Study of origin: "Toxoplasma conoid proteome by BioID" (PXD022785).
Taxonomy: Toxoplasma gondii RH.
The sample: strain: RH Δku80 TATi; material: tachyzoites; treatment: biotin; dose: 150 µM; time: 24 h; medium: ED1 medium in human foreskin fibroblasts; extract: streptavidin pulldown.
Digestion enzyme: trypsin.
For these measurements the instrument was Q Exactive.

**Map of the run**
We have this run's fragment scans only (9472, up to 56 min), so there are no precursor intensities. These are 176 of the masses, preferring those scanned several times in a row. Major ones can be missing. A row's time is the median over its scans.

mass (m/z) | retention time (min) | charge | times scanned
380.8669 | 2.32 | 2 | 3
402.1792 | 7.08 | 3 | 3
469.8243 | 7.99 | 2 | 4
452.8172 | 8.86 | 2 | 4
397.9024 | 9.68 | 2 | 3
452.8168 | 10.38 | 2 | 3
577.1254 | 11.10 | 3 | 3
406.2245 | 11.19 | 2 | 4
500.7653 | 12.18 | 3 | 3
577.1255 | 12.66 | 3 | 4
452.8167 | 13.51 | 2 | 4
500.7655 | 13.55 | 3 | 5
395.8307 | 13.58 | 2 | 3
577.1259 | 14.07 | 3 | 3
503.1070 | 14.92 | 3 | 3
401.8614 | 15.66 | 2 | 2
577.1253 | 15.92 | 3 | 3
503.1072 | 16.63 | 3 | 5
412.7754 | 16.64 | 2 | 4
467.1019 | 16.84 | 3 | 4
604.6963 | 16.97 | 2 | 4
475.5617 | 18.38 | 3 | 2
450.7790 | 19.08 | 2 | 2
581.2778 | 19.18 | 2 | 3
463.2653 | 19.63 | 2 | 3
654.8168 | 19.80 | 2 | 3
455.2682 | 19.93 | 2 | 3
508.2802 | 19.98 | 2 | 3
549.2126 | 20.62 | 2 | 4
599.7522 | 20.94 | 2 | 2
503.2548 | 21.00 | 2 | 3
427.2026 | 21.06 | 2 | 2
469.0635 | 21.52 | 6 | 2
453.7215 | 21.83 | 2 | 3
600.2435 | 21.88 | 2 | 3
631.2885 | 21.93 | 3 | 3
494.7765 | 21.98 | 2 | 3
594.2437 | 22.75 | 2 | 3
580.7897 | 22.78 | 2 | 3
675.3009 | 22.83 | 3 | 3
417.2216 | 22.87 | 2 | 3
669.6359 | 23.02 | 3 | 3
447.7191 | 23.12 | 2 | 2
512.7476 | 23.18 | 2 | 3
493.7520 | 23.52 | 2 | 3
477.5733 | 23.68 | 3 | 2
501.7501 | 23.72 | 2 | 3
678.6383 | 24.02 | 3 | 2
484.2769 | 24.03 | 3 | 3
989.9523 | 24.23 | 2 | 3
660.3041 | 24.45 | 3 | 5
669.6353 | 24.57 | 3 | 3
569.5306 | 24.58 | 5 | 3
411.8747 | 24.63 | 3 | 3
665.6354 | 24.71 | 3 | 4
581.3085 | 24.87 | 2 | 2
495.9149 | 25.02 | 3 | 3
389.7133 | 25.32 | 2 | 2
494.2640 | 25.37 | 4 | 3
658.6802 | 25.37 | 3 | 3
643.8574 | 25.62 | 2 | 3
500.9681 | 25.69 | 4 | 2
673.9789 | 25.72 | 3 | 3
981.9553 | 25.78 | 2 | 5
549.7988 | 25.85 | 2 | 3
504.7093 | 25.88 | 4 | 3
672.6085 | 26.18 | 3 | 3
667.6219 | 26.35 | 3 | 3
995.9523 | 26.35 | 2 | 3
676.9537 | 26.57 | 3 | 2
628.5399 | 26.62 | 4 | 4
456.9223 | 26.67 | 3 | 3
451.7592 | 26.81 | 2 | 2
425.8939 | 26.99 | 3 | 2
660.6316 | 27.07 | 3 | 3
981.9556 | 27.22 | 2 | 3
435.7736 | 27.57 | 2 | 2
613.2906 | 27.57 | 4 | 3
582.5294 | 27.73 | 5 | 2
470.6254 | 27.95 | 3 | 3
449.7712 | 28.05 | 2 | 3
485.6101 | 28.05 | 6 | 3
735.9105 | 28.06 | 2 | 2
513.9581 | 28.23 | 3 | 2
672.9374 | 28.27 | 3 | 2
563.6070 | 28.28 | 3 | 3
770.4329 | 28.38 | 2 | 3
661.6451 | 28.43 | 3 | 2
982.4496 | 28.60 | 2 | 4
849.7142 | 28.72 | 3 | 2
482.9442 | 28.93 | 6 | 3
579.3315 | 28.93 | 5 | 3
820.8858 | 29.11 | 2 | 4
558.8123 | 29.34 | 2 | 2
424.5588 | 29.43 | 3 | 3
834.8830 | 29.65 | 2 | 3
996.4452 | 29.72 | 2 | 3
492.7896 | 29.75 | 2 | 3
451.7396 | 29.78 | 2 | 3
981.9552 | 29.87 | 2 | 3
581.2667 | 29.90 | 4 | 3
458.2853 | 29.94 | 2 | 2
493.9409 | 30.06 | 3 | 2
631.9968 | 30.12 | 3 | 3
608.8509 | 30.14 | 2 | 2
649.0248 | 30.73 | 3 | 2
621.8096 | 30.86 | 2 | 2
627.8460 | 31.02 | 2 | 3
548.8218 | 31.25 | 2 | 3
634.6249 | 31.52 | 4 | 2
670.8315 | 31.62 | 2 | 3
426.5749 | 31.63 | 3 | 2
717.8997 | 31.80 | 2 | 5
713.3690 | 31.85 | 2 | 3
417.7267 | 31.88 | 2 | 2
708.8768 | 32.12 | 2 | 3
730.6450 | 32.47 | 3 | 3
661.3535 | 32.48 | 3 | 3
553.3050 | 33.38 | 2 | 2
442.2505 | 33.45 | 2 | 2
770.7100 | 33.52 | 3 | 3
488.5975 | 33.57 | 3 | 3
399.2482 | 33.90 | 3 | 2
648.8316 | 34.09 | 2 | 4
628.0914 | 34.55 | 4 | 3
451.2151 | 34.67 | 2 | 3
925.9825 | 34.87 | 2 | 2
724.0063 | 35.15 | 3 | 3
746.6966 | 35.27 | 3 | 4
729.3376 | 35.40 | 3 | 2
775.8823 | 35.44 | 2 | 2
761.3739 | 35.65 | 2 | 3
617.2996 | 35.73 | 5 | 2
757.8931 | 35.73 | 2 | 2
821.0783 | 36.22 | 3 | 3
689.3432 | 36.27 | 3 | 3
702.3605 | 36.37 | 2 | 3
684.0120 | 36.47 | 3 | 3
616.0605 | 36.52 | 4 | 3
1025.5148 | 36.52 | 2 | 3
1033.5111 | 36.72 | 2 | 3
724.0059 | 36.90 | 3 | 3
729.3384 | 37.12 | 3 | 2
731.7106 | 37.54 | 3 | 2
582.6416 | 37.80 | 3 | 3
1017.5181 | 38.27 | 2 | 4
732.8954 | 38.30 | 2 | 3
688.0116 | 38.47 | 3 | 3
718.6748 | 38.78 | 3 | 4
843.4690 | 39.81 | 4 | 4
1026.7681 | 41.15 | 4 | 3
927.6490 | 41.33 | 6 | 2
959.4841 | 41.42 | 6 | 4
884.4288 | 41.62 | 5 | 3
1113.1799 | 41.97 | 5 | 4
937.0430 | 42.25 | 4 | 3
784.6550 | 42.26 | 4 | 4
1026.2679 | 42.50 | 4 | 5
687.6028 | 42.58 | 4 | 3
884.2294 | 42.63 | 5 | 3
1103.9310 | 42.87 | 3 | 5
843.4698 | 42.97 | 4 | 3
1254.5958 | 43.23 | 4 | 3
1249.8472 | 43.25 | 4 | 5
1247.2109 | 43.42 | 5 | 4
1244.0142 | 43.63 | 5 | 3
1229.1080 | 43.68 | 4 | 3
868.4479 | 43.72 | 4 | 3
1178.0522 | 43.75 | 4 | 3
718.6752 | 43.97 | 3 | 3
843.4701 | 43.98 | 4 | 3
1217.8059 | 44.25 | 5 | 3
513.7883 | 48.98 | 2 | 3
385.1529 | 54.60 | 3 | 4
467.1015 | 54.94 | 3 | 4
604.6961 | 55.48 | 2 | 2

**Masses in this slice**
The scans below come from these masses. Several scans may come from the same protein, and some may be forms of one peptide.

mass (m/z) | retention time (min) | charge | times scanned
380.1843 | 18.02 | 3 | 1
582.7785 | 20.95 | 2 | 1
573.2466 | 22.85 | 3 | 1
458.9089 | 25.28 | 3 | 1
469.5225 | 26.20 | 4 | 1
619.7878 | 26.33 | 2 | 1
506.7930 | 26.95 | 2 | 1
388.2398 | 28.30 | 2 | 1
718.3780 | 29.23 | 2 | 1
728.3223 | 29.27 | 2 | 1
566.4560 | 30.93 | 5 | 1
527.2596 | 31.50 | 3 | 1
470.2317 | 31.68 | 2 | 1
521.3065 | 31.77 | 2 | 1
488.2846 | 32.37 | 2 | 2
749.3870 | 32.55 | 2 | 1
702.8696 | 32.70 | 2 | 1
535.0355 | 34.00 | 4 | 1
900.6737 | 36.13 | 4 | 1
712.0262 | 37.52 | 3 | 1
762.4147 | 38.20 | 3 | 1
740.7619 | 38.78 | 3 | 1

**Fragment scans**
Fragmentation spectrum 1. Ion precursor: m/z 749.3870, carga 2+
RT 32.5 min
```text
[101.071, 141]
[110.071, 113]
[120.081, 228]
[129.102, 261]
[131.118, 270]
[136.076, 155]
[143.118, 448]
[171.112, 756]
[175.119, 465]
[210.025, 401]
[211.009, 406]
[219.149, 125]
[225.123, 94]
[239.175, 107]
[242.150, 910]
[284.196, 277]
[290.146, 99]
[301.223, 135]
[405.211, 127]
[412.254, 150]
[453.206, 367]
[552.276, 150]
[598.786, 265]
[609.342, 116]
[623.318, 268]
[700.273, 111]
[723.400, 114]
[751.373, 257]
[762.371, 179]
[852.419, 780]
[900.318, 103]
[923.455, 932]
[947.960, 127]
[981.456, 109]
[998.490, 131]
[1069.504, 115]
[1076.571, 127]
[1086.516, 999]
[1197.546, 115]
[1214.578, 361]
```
Putative IDs:
1) AVLQYATQAVYDR - 0.99
Interpreted peaks: 101.071 is Imm-Q, 136.076 is Imm-Y, 143.118 is a2+, 171.112 is b2+, 175.119 is y1+, 242.150 is LQ internal, 284.196 is b3+, 290.146 is y2+, 405.211 is LQY internal, 412.254 is b4+, 453.206 is y3+, 552.276 is y4+, 598.786 is y10-H2O++, 623.318 is y5+, 751.373 is y6+, 852.419 is y7+, 923.455 is y8+, 1086.516 is y9+, 1197.546 is y10-NH3+, 1214.578 is y10+

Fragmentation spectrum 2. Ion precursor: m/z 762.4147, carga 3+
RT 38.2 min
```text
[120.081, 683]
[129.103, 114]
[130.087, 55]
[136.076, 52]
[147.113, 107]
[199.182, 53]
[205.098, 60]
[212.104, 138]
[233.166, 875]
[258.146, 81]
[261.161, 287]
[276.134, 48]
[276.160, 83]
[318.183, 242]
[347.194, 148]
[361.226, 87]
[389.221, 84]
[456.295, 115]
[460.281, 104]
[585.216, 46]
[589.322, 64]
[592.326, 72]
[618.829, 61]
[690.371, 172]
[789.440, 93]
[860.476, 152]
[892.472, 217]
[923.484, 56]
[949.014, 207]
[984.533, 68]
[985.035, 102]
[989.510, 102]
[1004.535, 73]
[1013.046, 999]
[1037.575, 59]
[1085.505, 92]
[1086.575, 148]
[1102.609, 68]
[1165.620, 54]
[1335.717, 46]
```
Putative IDs:
1) LFGAINRPWQLEAVTELAEK - 0.99
Interpreted peaks: 120.081 is Imm-F, 129.103 is y1-H2O+, 130.087 is y1-NH3+, 147.113 is y1+, 205.098 is FG internal, 233.166 is a2+, 258.146 is y2-H2O+, 261.161 is b2+, 276.134 is FGA internal, 276.160 is y2+, 318.183 is b3+, 347.194 is y3+, 361.226 is a4+, 389.221 is b4+, 460.281 is y4+, 589.322 is y5+, 592.326 is b10++, 690.371 is y6+, 789.440 is y7+, 860.476 is y8+, 892.472 is y15++, 949.014 is y16++, 984.533 is y17++, 985.035 is y17++ isotope, 1004.535 is y18-NH3++, 1013.046 is y18++, 1037.575 is b9-H2O+, 1086.575 is y19++, 1102.609 is y10+

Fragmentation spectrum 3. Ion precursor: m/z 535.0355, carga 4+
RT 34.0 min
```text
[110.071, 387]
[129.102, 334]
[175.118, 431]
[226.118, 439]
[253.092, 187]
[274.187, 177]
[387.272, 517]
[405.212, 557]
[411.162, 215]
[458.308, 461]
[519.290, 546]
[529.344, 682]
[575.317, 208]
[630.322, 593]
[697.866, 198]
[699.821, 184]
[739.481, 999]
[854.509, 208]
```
Putative IDs:
1) KFEPQLNMSAHDPLAALVR - 0.99
Interpreted peaks: 110.071 is Imm-H, 175.118 is y1+, 226.118 is PQ internal, 253.092 is HD internal, 274.187 is y2+, 387.272 is y3+, 405.212 is b3+, 411.162 is SAHD internal, 458.308 is y4+, 529.344 is y5+, 575.317 is y11++, 630.322 is b5+, 697.866 is y13++, 699.821 is b12++, 739.481 is y7+, 854.509 is y8+

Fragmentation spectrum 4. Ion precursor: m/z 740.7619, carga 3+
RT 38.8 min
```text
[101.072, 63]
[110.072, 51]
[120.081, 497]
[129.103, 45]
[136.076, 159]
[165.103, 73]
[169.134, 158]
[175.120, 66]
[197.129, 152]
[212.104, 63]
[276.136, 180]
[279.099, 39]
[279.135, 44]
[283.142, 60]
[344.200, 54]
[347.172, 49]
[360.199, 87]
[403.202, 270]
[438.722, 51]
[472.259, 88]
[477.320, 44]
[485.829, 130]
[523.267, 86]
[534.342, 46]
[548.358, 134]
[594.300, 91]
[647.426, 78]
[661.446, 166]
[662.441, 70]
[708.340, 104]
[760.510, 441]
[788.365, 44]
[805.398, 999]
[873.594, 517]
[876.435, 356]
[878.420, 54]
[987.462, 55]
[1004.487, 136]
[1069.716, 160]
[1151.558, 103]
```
Putative IDs:
1) LLLHALVIPVFQAPNAYANR - 0.99
Interpreted peaks: 101.072 is Imm-Q, 110.072 is Imm-H, 120.081 is Imm-F, 136.076 is Imm-Y, 169.134 is PV-CO internal, 175.120 is y1+, 197.129 is PV internal, 212.104 is PN internal, 276.136 is FQ internal, 283.142 is APN internal, 344.200 is PVF internal, 347.172 is FQA internal, 360.199 is y3+, 403.202 is y7++, 438.722 is y8++, 472.259 is PVFQ internal, 477.320 is b4+, 485.829 is b9++, 523.267 is y4+, 548.358 is b5+, 594.300 is y5+, 661.446 is b6+, 708.340 is y6+, 760.510 is b7+, 788.365 is y7-NH3+, 805.398 is y7+, 873.594 is b8+, 876.435 is y8+, 987.462 is y9-NH3+, 1004.487 is y9+, 1069.716 is b10+, 1151.558 is y10+

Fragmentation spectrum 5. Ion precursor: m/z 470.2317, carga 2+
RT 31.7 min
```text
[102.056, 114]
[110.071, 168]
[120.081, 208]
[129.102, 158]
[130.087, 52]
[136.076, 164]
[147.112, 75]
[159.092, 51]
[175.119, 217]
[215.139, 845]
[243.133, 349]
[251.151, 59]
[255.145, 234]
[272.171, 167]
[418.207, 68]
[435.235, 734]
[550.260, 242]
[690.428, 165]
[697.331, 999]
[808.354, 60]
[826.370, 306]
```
Putative IDs:
1) LEFDYPR - 0.99
Interpreted peaks: 102.056 is Imm-E, 120.081 is Imm-F, 136.076 is Imm-Y, 175.119 is y1+, 215.139 is a2+, 243.133 is b2+, 255.145 is y2-NH3+, 272.171 is y2+, 418.207 is y3-NH3+, 435.235 is y3+, 550.260 is y4+, 697.331 is y5+, 808.354 is y6-H2O+, 826.370 is y6+

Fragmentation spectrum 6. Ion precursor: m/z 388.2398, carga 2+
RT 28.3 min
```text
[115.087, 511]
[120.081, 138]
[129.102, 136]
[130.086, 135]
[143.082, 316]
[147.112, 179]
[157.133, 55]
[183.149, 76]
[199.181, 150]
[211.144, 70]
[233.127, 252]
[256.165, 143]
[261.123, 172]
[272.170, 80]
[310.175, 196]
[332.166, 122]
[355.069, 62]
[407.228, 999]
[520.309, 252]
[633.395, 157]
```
Putative IDs:
1) AALLPYK - 0.99
Interpreted peaks: 115.087 is a2+, 129.102 is y1-H2O+, 130.086 is y1-NH3+, 143.082 is b2+, 147.112 is y1+, 183.149 is LP-CO internal, 211.144 is LP internal, 233.127 is PY-CO internal, 256.165 is b3+, 261.123 is PY internal, 310.175 is y2+, 407.228 is y3+, 520.309 is y4+, 633.395 is y5+

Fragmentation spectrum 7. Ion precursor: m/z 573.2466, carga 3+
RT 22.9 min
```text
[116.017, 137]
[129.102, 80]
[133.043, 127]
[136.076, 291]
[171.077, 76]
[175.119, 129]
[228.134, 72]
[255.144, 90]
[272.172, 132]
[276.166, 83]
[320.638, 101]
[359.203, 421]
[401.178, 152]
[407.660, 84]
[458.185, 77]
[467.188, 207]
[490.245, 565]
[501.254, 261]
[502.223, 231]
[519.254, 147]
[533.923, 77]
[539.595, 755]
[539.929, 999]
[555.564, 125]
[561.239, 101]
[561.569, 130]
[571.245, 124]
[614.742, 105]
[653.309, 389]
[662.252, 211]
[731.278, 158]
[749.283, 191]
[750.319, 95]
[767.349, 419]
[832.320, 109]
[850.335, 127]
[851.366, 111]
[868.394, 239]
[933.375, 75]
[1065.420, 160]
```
Putative IDs:
1) REDTC[Carbamidomethyl]STTNYMSPR - 0.99
Interpreted peaks: 133.043 is Imm-C(cam), 136.076 is Imm-Y, 175.119 is y1+, 255.144 is y2-NH3+, 272.172 is y2+, 359.203 is y3+, 401.178 is b3+, 467.188 is b8-H2O++, 490.245 is y4+, 502.223 is b4+, 614.742 is b10++, 653.309 is y5+, 662.252 is b5+, 731.278 is b6-H2O+, 749.283 is b6+, 750.319 is y6-NH3+, 767.349 is y6+, 832.320 is b7-H2O+, 850.335 is b7+, 851.366 is y7-NH3+, 868.394 is y7+, 933.375 is b8-H2O+, 1065.420 is b9+

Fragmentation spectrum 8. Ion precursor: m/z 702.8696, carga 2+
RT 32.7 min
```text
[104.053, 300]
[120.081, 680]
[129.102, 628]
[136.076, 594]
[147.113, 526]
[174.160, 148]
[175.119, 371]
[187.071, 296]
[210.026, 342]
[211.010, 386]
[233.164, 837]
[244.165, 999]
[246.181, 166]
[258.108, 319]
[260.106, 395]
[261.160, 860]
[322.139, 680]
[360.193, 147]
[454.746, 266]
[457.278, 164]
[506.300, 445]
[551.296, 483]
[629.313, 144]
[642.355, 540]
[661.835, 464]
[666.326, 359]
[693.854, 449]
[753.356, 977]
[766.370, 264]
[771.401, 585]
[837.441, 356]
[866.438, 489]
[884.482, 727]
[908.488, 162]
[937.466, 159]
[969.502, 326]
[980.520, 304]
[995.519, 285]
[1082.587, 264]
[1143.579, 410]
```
Putative IDs:
1) IFMQLEGQGGVPK selected as M+1 - 0.99
Interpreted peaks: 104.053 is Imm-M, 120.081 is Imm-F, 129.102 is y1-H2O+, 147.113 is y1+, 187.071 is EG internal, 233.164 is a2+, 244.165 is y2+, 260.106 is MQ internal, 261.160 is b2+, 457.278 is y5+, 642.355 is y7+, 693.854 is precursor-NH3++, 771.401 is y8+, 884.482 is y9+, 995.519 is y10-NH3+, 1143.579 is y11+

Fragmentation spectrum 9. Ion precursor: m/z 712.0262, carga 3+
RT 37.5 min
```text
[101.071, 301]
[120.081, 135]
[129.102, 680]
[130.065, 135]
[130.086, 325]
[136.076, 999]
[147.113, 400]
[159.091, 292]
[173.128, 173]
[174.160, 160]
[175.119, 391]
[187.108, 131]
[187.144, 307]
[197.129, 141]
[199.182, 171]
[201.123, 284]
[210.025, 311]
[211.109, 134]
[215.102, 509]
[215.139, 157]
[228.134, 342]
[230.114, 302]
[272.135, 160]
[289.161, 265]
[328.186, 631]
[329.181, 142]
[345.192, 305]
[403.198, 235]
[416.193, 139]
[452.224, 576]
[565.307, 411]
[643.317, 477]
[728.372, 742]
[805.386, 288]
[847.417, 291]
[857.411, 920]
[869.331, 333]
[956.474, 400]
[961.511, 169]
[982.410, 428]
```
Putative IDs: unidentified

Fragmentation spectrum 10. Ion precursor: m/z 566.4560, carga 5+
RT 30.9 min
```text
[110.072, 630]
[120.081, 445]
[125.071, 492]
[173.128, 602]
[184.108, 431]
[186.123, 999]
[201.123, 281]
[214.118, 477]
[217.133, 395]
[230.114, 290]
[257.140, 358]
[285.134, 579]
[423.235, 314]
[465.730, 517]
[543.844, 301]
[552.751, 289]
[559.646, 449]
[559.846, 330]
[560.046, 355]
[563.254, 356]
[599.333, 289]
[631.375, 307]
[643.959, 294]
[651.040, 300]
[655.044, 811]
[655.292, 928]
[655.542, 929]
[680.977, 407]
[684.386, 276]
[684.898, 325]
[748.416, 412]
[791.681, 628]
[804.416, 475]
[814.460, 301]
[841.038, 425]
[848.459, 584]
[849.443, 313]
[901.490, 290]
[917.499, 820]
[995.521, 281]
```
Putative IDs:
1) NPPFDAEQLEHC[Carbamidomethyl]REEETWHTFR - 0.25
Interpreted peaks: 110.072 is Imm-H, 120.081 is Imm-F, 184.108 is a2+, 423.235 is y3+, 563.254 is y12+++, 643.959 is y14+++, 791.681 is y18+++

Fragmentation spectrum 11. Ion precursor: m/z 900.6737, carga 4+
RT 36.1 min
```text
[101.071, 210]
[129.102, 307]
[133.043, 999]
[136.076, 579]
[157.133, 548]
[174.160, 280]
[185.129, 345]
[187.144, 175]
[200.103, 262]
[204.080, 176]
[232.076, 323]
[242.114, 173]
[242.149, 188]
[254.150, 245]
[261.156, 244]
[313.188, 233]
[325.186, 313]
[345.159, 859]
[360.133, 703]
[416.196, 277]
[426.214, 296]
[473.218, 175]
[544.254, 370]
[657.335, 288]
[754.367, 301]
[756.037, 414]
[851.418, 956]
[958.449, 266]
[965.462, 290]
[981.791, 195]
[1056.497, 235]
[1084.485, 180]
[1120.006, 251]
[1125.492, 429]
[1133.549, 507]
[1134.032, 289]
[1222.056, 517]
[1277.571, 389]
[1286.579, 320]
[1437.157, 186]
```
Putative IDs:
1) ALC[Carbamidomethyl]AQLASTIQGFASDHQEIAYVC[Carbamidomethyl]NPPHC[Carbamidomethyl]VGGK - 0.90
Interpreted peaks: 101.071 is Imm-Q, 129.102 is y1-H2O+, 133.043 is Imm-C(cam), 136.076 is Imm-Y, 157.133 is a2+, 185.129 is b2+, 200.103 is AQ internal, 204.080 is C[Carbamidomethyl]A-CO internal, 232.076 is C[Carbamidomethyl]A internal, 242.149 is QL internal, 261.156 is y3+, 313.188 is AQL internal, 345.159 is b3+, 360.133 is C[Carbamidomethyl]AQ internal, 416.196 is b4+, 426.214 is y8++, 473.218 is LC[Carbamidomethyl]AQ internal, 544.254 is b5+, 657.335 is b6+, 754.367 is y7+, 851.418 is y8+, 965.462 is y9+, 981.791 is y27+++, 1084.485 is y19++, 1120.006 is y20++, 1125.492 is y10+, 1222.056 is y22++, 1277.571 is y23-NH3++

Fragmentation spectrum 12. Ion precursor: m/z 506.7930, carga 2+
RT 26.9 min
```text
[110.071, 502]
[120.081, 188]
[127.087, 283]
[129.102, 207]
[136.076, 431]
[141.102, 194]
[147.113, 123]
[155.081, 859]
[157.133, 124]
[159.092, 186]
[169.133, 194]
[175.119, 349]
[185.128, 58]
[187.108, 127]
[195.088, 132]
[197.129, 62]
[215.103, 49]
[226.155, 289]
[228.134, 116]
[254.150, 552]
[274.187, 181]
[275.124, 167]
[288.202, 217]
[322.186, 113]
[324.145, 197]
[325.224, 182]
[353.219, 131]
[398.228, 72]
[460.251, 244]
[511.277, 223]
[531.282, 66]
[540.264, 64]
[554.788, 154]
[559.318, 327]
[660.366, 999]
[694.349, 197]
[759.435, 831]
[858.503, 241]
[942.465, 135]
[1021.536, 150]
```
Putative IDs:
1) GPVVTVGEVR - 0.99
Interpreted peaks: 127.087 is a2+, 155.081 is b2+, 169.133 is PV-CO internal, 175.119 is y1+, 197.129 is PV internal, 226.155 is a3+, 254.150 is b3+, 274.187 is y2+, 325.224 is a4+, 353.219 is b4+, 460.251 is y4+, 559.318 is y5+, 660.366 is y6+, 759.435 is y7+, 858.503 is y8+

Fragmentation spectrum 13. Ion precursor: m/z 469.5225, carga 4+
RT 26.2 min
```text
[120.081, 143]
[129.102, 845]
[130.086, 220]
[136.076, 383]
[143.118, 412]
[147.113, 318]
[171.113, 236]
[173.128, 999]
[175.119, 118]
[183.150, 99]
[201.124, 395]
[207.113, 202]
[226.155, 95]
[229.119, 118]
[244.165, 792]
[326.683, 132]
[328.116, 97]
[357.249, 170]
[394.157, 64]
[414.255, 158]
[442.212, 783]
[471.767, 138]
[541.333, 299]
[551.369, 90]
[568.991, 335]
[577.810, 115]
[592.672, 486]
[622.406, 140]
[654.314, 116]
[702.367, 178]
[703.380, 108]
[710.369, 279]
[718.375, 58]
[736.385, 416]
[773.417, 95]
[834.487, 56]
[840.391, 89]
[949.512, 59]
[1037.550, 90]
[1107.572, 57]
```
Putative IDs:
1) VAALRPLPDDSAKPSPLK - 0.90
Interpreted peaks: 129.102 is y1-H2O+, 130.086 is y1-NH3+, 143.118 is a2+, 147.113 is y1+, 171.113 is b2+, 328.116 is PDD internal, 357.249 is y3+, 414.255 is y8++, 471.767 is y9++, 541.333 is y5+, 568.991 is y16+++, 577.810 is y11++, 592.672 is y17+++

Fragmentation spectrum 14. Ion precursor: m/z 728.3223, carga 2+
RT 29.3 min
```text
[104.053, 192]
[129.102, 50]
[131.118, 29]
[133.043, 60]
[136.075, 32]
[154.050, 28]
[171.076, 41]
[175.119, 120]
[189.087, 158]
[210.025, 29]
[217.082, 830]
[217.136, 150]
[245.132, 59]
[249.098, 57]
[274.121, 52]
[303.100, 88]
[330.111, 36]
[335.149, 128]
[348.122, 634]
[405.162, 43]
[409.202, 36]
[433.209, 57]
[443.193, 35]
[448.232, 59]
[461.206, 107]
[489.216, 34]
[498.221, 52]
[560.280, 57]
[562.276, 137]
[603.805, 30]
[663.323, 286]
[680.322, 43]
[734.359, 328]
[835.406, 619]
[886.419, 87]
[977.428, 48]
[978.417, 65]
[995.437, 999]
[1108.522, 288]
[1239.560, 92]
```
Putative IDs:
1) SEMLC[Carbamidomethyl]TATNLC[Carbamidomethyl]R - 0.99
Interpreted peaks: 104.053 is Imm-M, 133.043 is Imm-C(cam), 175.119 is y1+, 189.087 is a2+, 217.082 is b2+, 217.136 is ML-CO internal, 245.132 is ML internal, 274.121 is LC[Carbamidomethyl] internal, 330.111 is b3-H2O+, 335.149 is y2+, 348.122 is b3+, 405.162 is MLC[Carbamidomethyl] internal, 409.202 is y7-H2O++, 433.209 is a4+, 443.193 is b4-H2O+, 448.232 is y3+, 461.206 is b4+, 489.216 is y8-H2O++, 498.221 is y8++, 562.276 is y4+, 663.323 is y5+, 734.359 is y6+, 835.406 is y7+, 977.428 is y8-H2O+, 978.417 is y8-NH3+, 995.437 is y8+, 1108.522 is y9+, 1239.560 is y10+

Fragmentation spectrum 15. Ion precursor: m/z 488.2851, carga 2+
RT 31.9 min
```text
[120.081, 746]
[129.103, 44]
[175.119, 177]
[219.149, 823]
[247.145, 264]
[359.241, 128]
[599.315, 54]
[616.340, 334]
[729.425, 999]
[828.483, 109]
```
Putative IDs:
1) FVLQEAIR - 0.99
Interpreted peaks: 120.081 is Imm-F, 175.119 is y1+, 219.149 is a2+, 247.145 is b2+, 359.241 is y3+, 599.315 is b5-H2O+, 616.340 is y5+, 729.425 is y6+, 828.483 is y7+

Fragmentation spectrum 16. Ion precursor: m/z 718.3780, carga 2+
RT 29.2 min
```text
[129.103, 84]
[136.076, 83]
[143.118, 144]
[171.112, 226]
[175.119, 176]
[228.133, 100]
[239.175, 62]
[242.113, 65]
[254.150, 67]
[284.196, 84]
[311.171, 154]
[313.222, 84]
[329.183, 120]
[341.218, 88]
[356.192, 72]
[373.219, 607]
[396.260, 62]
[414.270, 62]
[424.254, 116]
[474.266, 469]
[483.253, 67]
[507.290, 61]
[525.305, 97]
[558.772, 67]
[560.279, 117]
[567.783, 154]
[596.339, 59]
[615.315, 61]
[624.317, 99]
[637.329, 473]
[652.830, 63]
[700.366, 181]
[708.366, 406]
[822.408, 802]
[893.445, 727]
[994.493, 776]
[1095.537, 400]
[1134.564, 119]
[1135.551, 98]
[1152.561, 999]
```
Putative IDs:
1) LGIGTTANAYTPTR - 0.99
Interpreted peaks: 136.076 is Imm-Y, 143.118 is a2+, 171.112 is b2+, 175.119 is y1+, 228.133 is GIG internal, 284.196 is b3+, 313.222 is a4+, 329.183 is GIGT internal, 341.218 is b4+, 356.192 is y3-NH3+, 373.219 is y3+, 424.254 is b5-H2O+, 474.266 is y4+, 525.305 is b6-H2O+, 567.783 is y11-H2O++, 596.339 is b7-H2O+, 624.317 is y12-H2O++, 637.329 is y5+, 652.830 is y13-H2O++, 708.366 is y6+, 822.408 is y7+, 893.445 is y8+, 994.493 is y9+, 1095.537 is y10+, 1152.561 is y11+

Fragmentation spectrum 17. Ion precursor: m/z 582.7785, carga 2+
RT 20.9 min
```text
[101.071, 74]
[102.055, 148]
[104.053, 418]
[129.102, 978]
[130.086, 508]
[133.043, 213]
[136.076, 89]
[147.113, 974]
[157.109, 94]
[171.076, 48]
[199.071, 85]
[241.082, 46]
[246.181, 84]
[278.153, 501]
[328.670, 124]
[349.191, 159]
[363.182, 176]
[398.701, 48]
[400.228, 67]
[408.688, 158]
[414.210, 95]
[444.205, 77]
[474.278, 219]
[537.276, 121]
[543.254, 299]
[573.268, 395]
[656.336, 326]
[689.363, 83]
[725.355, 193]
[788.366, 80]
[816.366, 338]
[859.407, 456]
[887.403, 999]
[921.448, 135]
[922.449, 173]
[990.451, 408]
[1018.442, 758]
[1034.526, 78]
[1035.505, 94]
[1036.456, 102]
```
Putative IDs:
1) RQEELC[Carbamidomethyl]AMK - 0.99
Interpreted peaks: 101.071 is Imm-Q, 102.055 is Imm-E, 104.053 is Imm-M, 129.102 is y1-H2O+, 130.086 is y1-NH3+, 133.043 is Imm-C(cam), 147.113 is y1+, 278.153 is y2+, 328.670 is b5++, 349.191 is y3+, 408.688 is b6++, 414.210 is b3+, 444.205 is b7++, 543.254 is b4+, 656.336 is b5+, 816.366 is b6+, 859.407 is a7+, 887.403 is b7+, 990.451 is a8+, 1018.442 is b8+

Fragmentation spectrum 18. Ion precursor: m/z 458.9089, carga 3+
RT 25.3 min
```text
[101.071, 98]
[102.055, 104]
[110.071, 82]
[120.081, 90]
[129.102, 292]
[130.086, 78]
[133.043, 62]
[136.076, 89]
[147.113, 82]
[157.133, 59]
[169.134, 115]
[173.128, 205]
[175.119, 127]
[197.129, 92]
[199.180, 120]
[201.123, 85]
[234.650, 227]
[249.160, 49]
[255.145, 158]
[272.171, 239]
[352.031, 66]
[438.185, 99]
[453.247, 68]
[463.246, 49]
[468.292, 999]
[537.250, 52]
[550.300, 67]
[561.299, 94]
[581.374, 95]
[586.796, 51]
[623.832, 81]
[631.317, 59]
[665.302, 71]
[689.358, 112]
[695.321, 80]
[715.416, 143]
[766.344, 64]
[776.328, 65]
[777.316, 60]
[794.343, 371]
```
Putative IDs:
1) LGHGDQGEIPVPR - 0.99
Interpreted peaks: 101.071 is Imm-Q, 102.055 is Imm-E, 110.071 is Imm-H, 169.134 is PV-CO internal, 175.119 is y1+, 197.129 is PV internal, 234.650 is y4++, 255.145 is y2-NH3+, 272.171 is y2+, 468.292 is y4+, 581.374 is y5+, 631.317 is y12++, 665.302 is b7+, 766.344 is a8+, 776.328 is b8-H2O+, 777.316 is b8-NH3+, 794.343 is b8+

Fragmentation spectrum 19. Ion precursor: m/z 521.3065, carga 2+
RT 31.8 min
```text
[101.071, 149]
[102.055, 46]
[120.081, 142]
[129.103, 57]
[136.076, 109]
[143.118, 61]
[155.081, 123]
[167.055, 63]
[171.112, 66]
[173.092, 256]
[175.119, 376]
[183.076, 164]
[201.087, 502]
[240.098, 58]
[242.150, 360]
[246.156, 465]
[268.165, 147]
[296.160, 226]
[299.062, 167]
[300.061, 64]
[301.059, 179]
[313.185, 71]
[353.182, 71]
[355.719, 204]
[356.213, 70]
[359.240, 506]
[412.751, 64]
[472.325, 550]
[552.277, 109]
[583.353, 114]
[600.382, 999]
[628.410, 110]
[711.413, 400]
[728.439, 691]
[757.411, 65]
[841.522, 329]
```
Putative IDs:
1) EALQQLIAR - 0.99
Interpreted peaks: 101.071 is Imm-Q, 102.055 is a1+, 173.092 is a2+, 175.119 is y1+, 183.076 is b2-H2O+, 201.087 is b2+, 242.150 is LQ internal, 246.156 is y2+, 296.160 is b3-H2O+, 313.185 is ALQ internal, 356.213 is y6-NH3++, 359.240 is y3+, 412.751 is y7-NH3++, 472.325 is y4+, 552.277 is b5-H2O+, 583.353 is y5-NH3+, 600.382 is y5+, 711.413 is y6-NH3+, 728.439 is y6+, 841.522 is y7+

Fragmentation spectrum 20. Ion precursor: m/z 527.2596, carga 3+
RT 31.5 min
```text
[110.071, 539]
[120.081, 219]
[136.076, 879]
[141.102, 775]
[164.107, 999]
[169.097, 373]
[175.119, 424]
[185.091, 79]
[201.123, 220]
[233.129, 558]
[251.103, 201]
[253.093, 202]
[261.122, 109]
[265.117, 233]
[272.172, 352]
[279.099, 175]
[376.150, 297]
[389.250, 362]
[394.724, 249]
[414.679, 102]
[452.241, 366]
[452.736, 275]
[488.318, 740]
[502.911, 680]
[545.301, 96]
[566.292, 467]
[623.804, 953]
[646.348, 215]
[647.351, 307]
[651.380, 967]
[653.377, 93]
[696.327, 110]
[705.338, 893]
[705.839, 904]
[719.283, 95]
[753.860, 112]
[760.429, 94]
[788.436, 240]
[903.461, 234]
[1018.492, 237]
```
Putative IDs:
1) APYDLDDHYVTLR selected as M+2 - 0.99
Interpreted peaks: 110.071 is Imm-H, 136.076 is Imm-Y, 141.102 is a2+, 169.097 is b2+, 175.119 is y1+, 201.123 is VT internal, 233.129 is PY-CO internal, 251.103 is YD-CO internal, 253.093 is DH internal, 261.122 is PY internal, 279.099 is YD internal, 376.150 is PYD internal, 389.250 is y3+, 394.724 is y6++, 452.241 is y7++, 488.318 is y4+, 502.911 is y12+++, 566.292 is y9++, 623.804 is y10++, 651.380 is y5+, 696.327 is y11-H2O++, 705.338 is y11++, 705.839 is y11++ isotope, 719.283 is PYDLDD internal, 753.860 is y12++, 788.436 is y6+, 903.461 is y7+, 1018.492 is y8+

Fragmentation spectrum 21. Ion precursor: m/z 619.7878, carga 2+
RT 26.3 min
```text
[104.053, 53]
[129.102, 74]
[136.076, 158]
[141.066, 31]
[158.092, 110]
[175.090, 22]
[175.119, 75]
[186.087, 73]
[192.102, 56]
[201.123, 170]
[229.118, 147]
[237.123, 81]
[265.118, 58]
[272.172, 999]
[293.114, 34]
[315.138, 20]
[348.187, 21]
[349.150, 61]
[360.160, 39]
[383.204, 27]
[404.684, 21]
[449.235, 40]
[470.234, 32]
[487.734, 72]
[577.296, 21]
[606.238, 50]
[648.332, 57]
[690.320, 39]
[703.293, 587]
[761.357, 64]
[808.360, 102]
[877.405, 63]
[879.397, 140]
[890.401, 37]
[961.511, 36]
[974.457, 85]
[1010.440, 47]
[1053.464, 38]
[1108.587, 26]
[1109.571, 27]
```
Putative IDs:
1) YTPPETYDPR - 0.90
Interpreted peaks: 136.076 is Imm-Y, 158.092 is y1-NH3+, 175.119 is y1+, 237.123 is a2+, 265.118 is b2+, 272.172 is y2+, 487.734 is y8++, 606.238 is PETYD internal, 703.293 is PPETYD internal, 877.405 is y7+, 974.457 is y8+

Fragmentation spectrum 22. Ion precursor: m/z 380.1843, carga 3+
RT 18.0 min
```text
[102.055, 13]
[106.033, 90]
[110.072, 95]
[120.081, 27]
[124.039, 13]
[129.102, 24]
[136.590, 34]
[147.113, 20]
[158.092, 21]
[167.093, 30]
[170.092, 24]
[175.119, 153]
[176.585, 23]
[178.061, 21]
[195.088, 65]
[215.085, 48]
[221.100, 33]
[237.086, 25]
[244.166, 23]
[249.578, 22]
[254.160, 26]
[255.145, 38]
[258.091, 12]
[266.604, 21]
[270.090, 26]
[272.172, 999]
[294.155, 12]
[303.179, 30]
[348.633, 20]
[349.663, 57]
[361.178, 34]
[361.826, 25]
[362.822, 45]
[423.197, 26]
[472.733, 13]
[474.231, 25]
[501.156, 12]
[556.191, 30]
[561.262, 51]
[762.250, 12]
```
Putative IDs:
1) GHVFHEEQR - 0.99
Interpreted peaks: 102.055 is Imm-E, 110.072 is Imm-H, 120.081 is Imm-F, 158.092 is y1-NH3+, 167.093 is a2+, 175.119 is y1+, 195.088 is b2+, 294.155 is b3+, 303.179 is y2+, 349.663 is y5++, 361.178 is y8+++, 423.197 is y6++, 472.733 is y7++, 561.262 is y4+

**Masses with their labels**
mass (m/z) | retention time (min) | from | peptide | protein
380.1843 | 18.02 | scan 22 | GHVFHEEQR | Elongation factor 2, putative (B6KID3)
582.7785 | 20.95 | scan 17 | RQEELC[Carbamidomethyl]AMK | Guanidine nucleotide exchange factor, putative (A0A0F7V7J5)
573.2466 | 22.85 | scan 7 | REDTC[Carbamidomethyl]STTNYMSPR | Guanidine nucleotide exchange factor, putative (A0A0F7V7J5)
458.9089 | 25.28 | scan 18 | LGHGDQGEIPVPR | Guanidine nucleotide exchange factor, putative (A0A0F7V7J5)
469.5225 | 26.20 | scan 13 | VAALRPLPDDSAKPSPLK | Uncharacterized protein (B6KGU9)
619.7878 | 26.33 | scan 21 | YTPPETYDPR | Guanidine nucleotide exchange factor, putative (A0A0F7V7J5)
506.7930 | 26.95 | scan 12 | GPVVTVGEVR | Uncharacterized protein (B6KGU9)
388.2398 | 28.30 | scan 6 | AALLPYK | 26S proteasome non-ATPase regulatory subunit,putative (A0A0F7V7L5)
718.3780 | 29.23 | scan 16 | LGIGTTANAYTPTR | Guanidine nucleotide exchange factor, putative (A0A0F7V7J5)
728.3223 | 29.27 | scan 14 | SEMLC[Carbamidomethyl]TATNLC[Carbamidomethyl]R | Guanidine nucleotide exchange factor, putative (A0A0F7V7J5)
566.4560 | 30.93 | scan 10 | NPPFDAEQLEHC[Carbamidomethyl]REEETWHTFR (only a guess) | Guanidine nucleotide exchange factor, putative (A0A0F7V7J5), if the peptide is right
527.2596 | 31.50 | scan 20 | APYDLDDHYVTLR selected as M+2 | Guanidine nucleotide exchange factor, putative (A0A0F7V7J5)
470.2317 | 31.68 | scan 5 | LEFDYPR | Guanidine nucleotide exchange factor, putative (A0A0F7V7J5)
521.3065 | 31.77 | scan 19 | EALQQLIAR | Uncharacterized protein (B6KGU9)
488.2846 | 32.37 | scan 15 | FVLQEAIR | Guanidine nucleotide exchange factor, putative (A0A0F7V7J5)
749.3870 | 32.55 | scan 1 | AVLQYATQAVYDR | Guanidine nucleotide exchange factor, putative (A0A0F7V7J5)
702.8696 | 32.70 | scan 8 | IFMQLEGQGGVPK selected as M+1 | Guanidine nucleotide exchange factor, putative (A0A0F7V7J5)
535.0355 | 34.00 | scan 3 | KFEPQLNMSAHDPLAALVR | Guanidine nucleotide exchange factor, putative (A0A0F7V7J5)
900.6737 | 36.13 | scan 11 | ALC[Carbamidomethyl]AQLASTIQGFASDHQEIAYVC[Carbamidomethyl]NPPHC[Carbamidomethyl]VGGK | Uncharacterized protein (B6KGU9)
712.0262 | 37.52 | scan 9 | unassigned | -
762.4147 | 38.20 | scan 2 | LFGAINRPWQLEAVTELAEK | Guanidine nucleotide exchange factor, putative (A0A0F7V7J5)
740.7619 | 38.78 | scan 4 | LLLHALVIPVFQAPNAYANR | Guanidine nucleotide exchange factor, putative (A0A0F7V7J5)

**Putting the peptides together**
- Scans 1, 2, 3, 4, 5, 7, 8, 14, 15, 16, 17, 18, 20 and 21: 14 peptides of Guanidine nucleotide exchange factor, putative (BN1205_003150, A0A0F7V7J5). These scans cover residues 336-348, 702-715, 749-775, 1034-1040, 1074-1093, 1239-1251, 1275-1294, 1373-1416, 1491-1508 and 1591-1599 of its 1775 residues. Scan 10 may belong here too.
- Scans 11, 12, 13 and 19: 4 peptides of Uncharacterized protein (BN1205_004960, B6KGU9). These scans cover residues 33-50, 84-92, 144-176 and 241-250 of its 452 residues.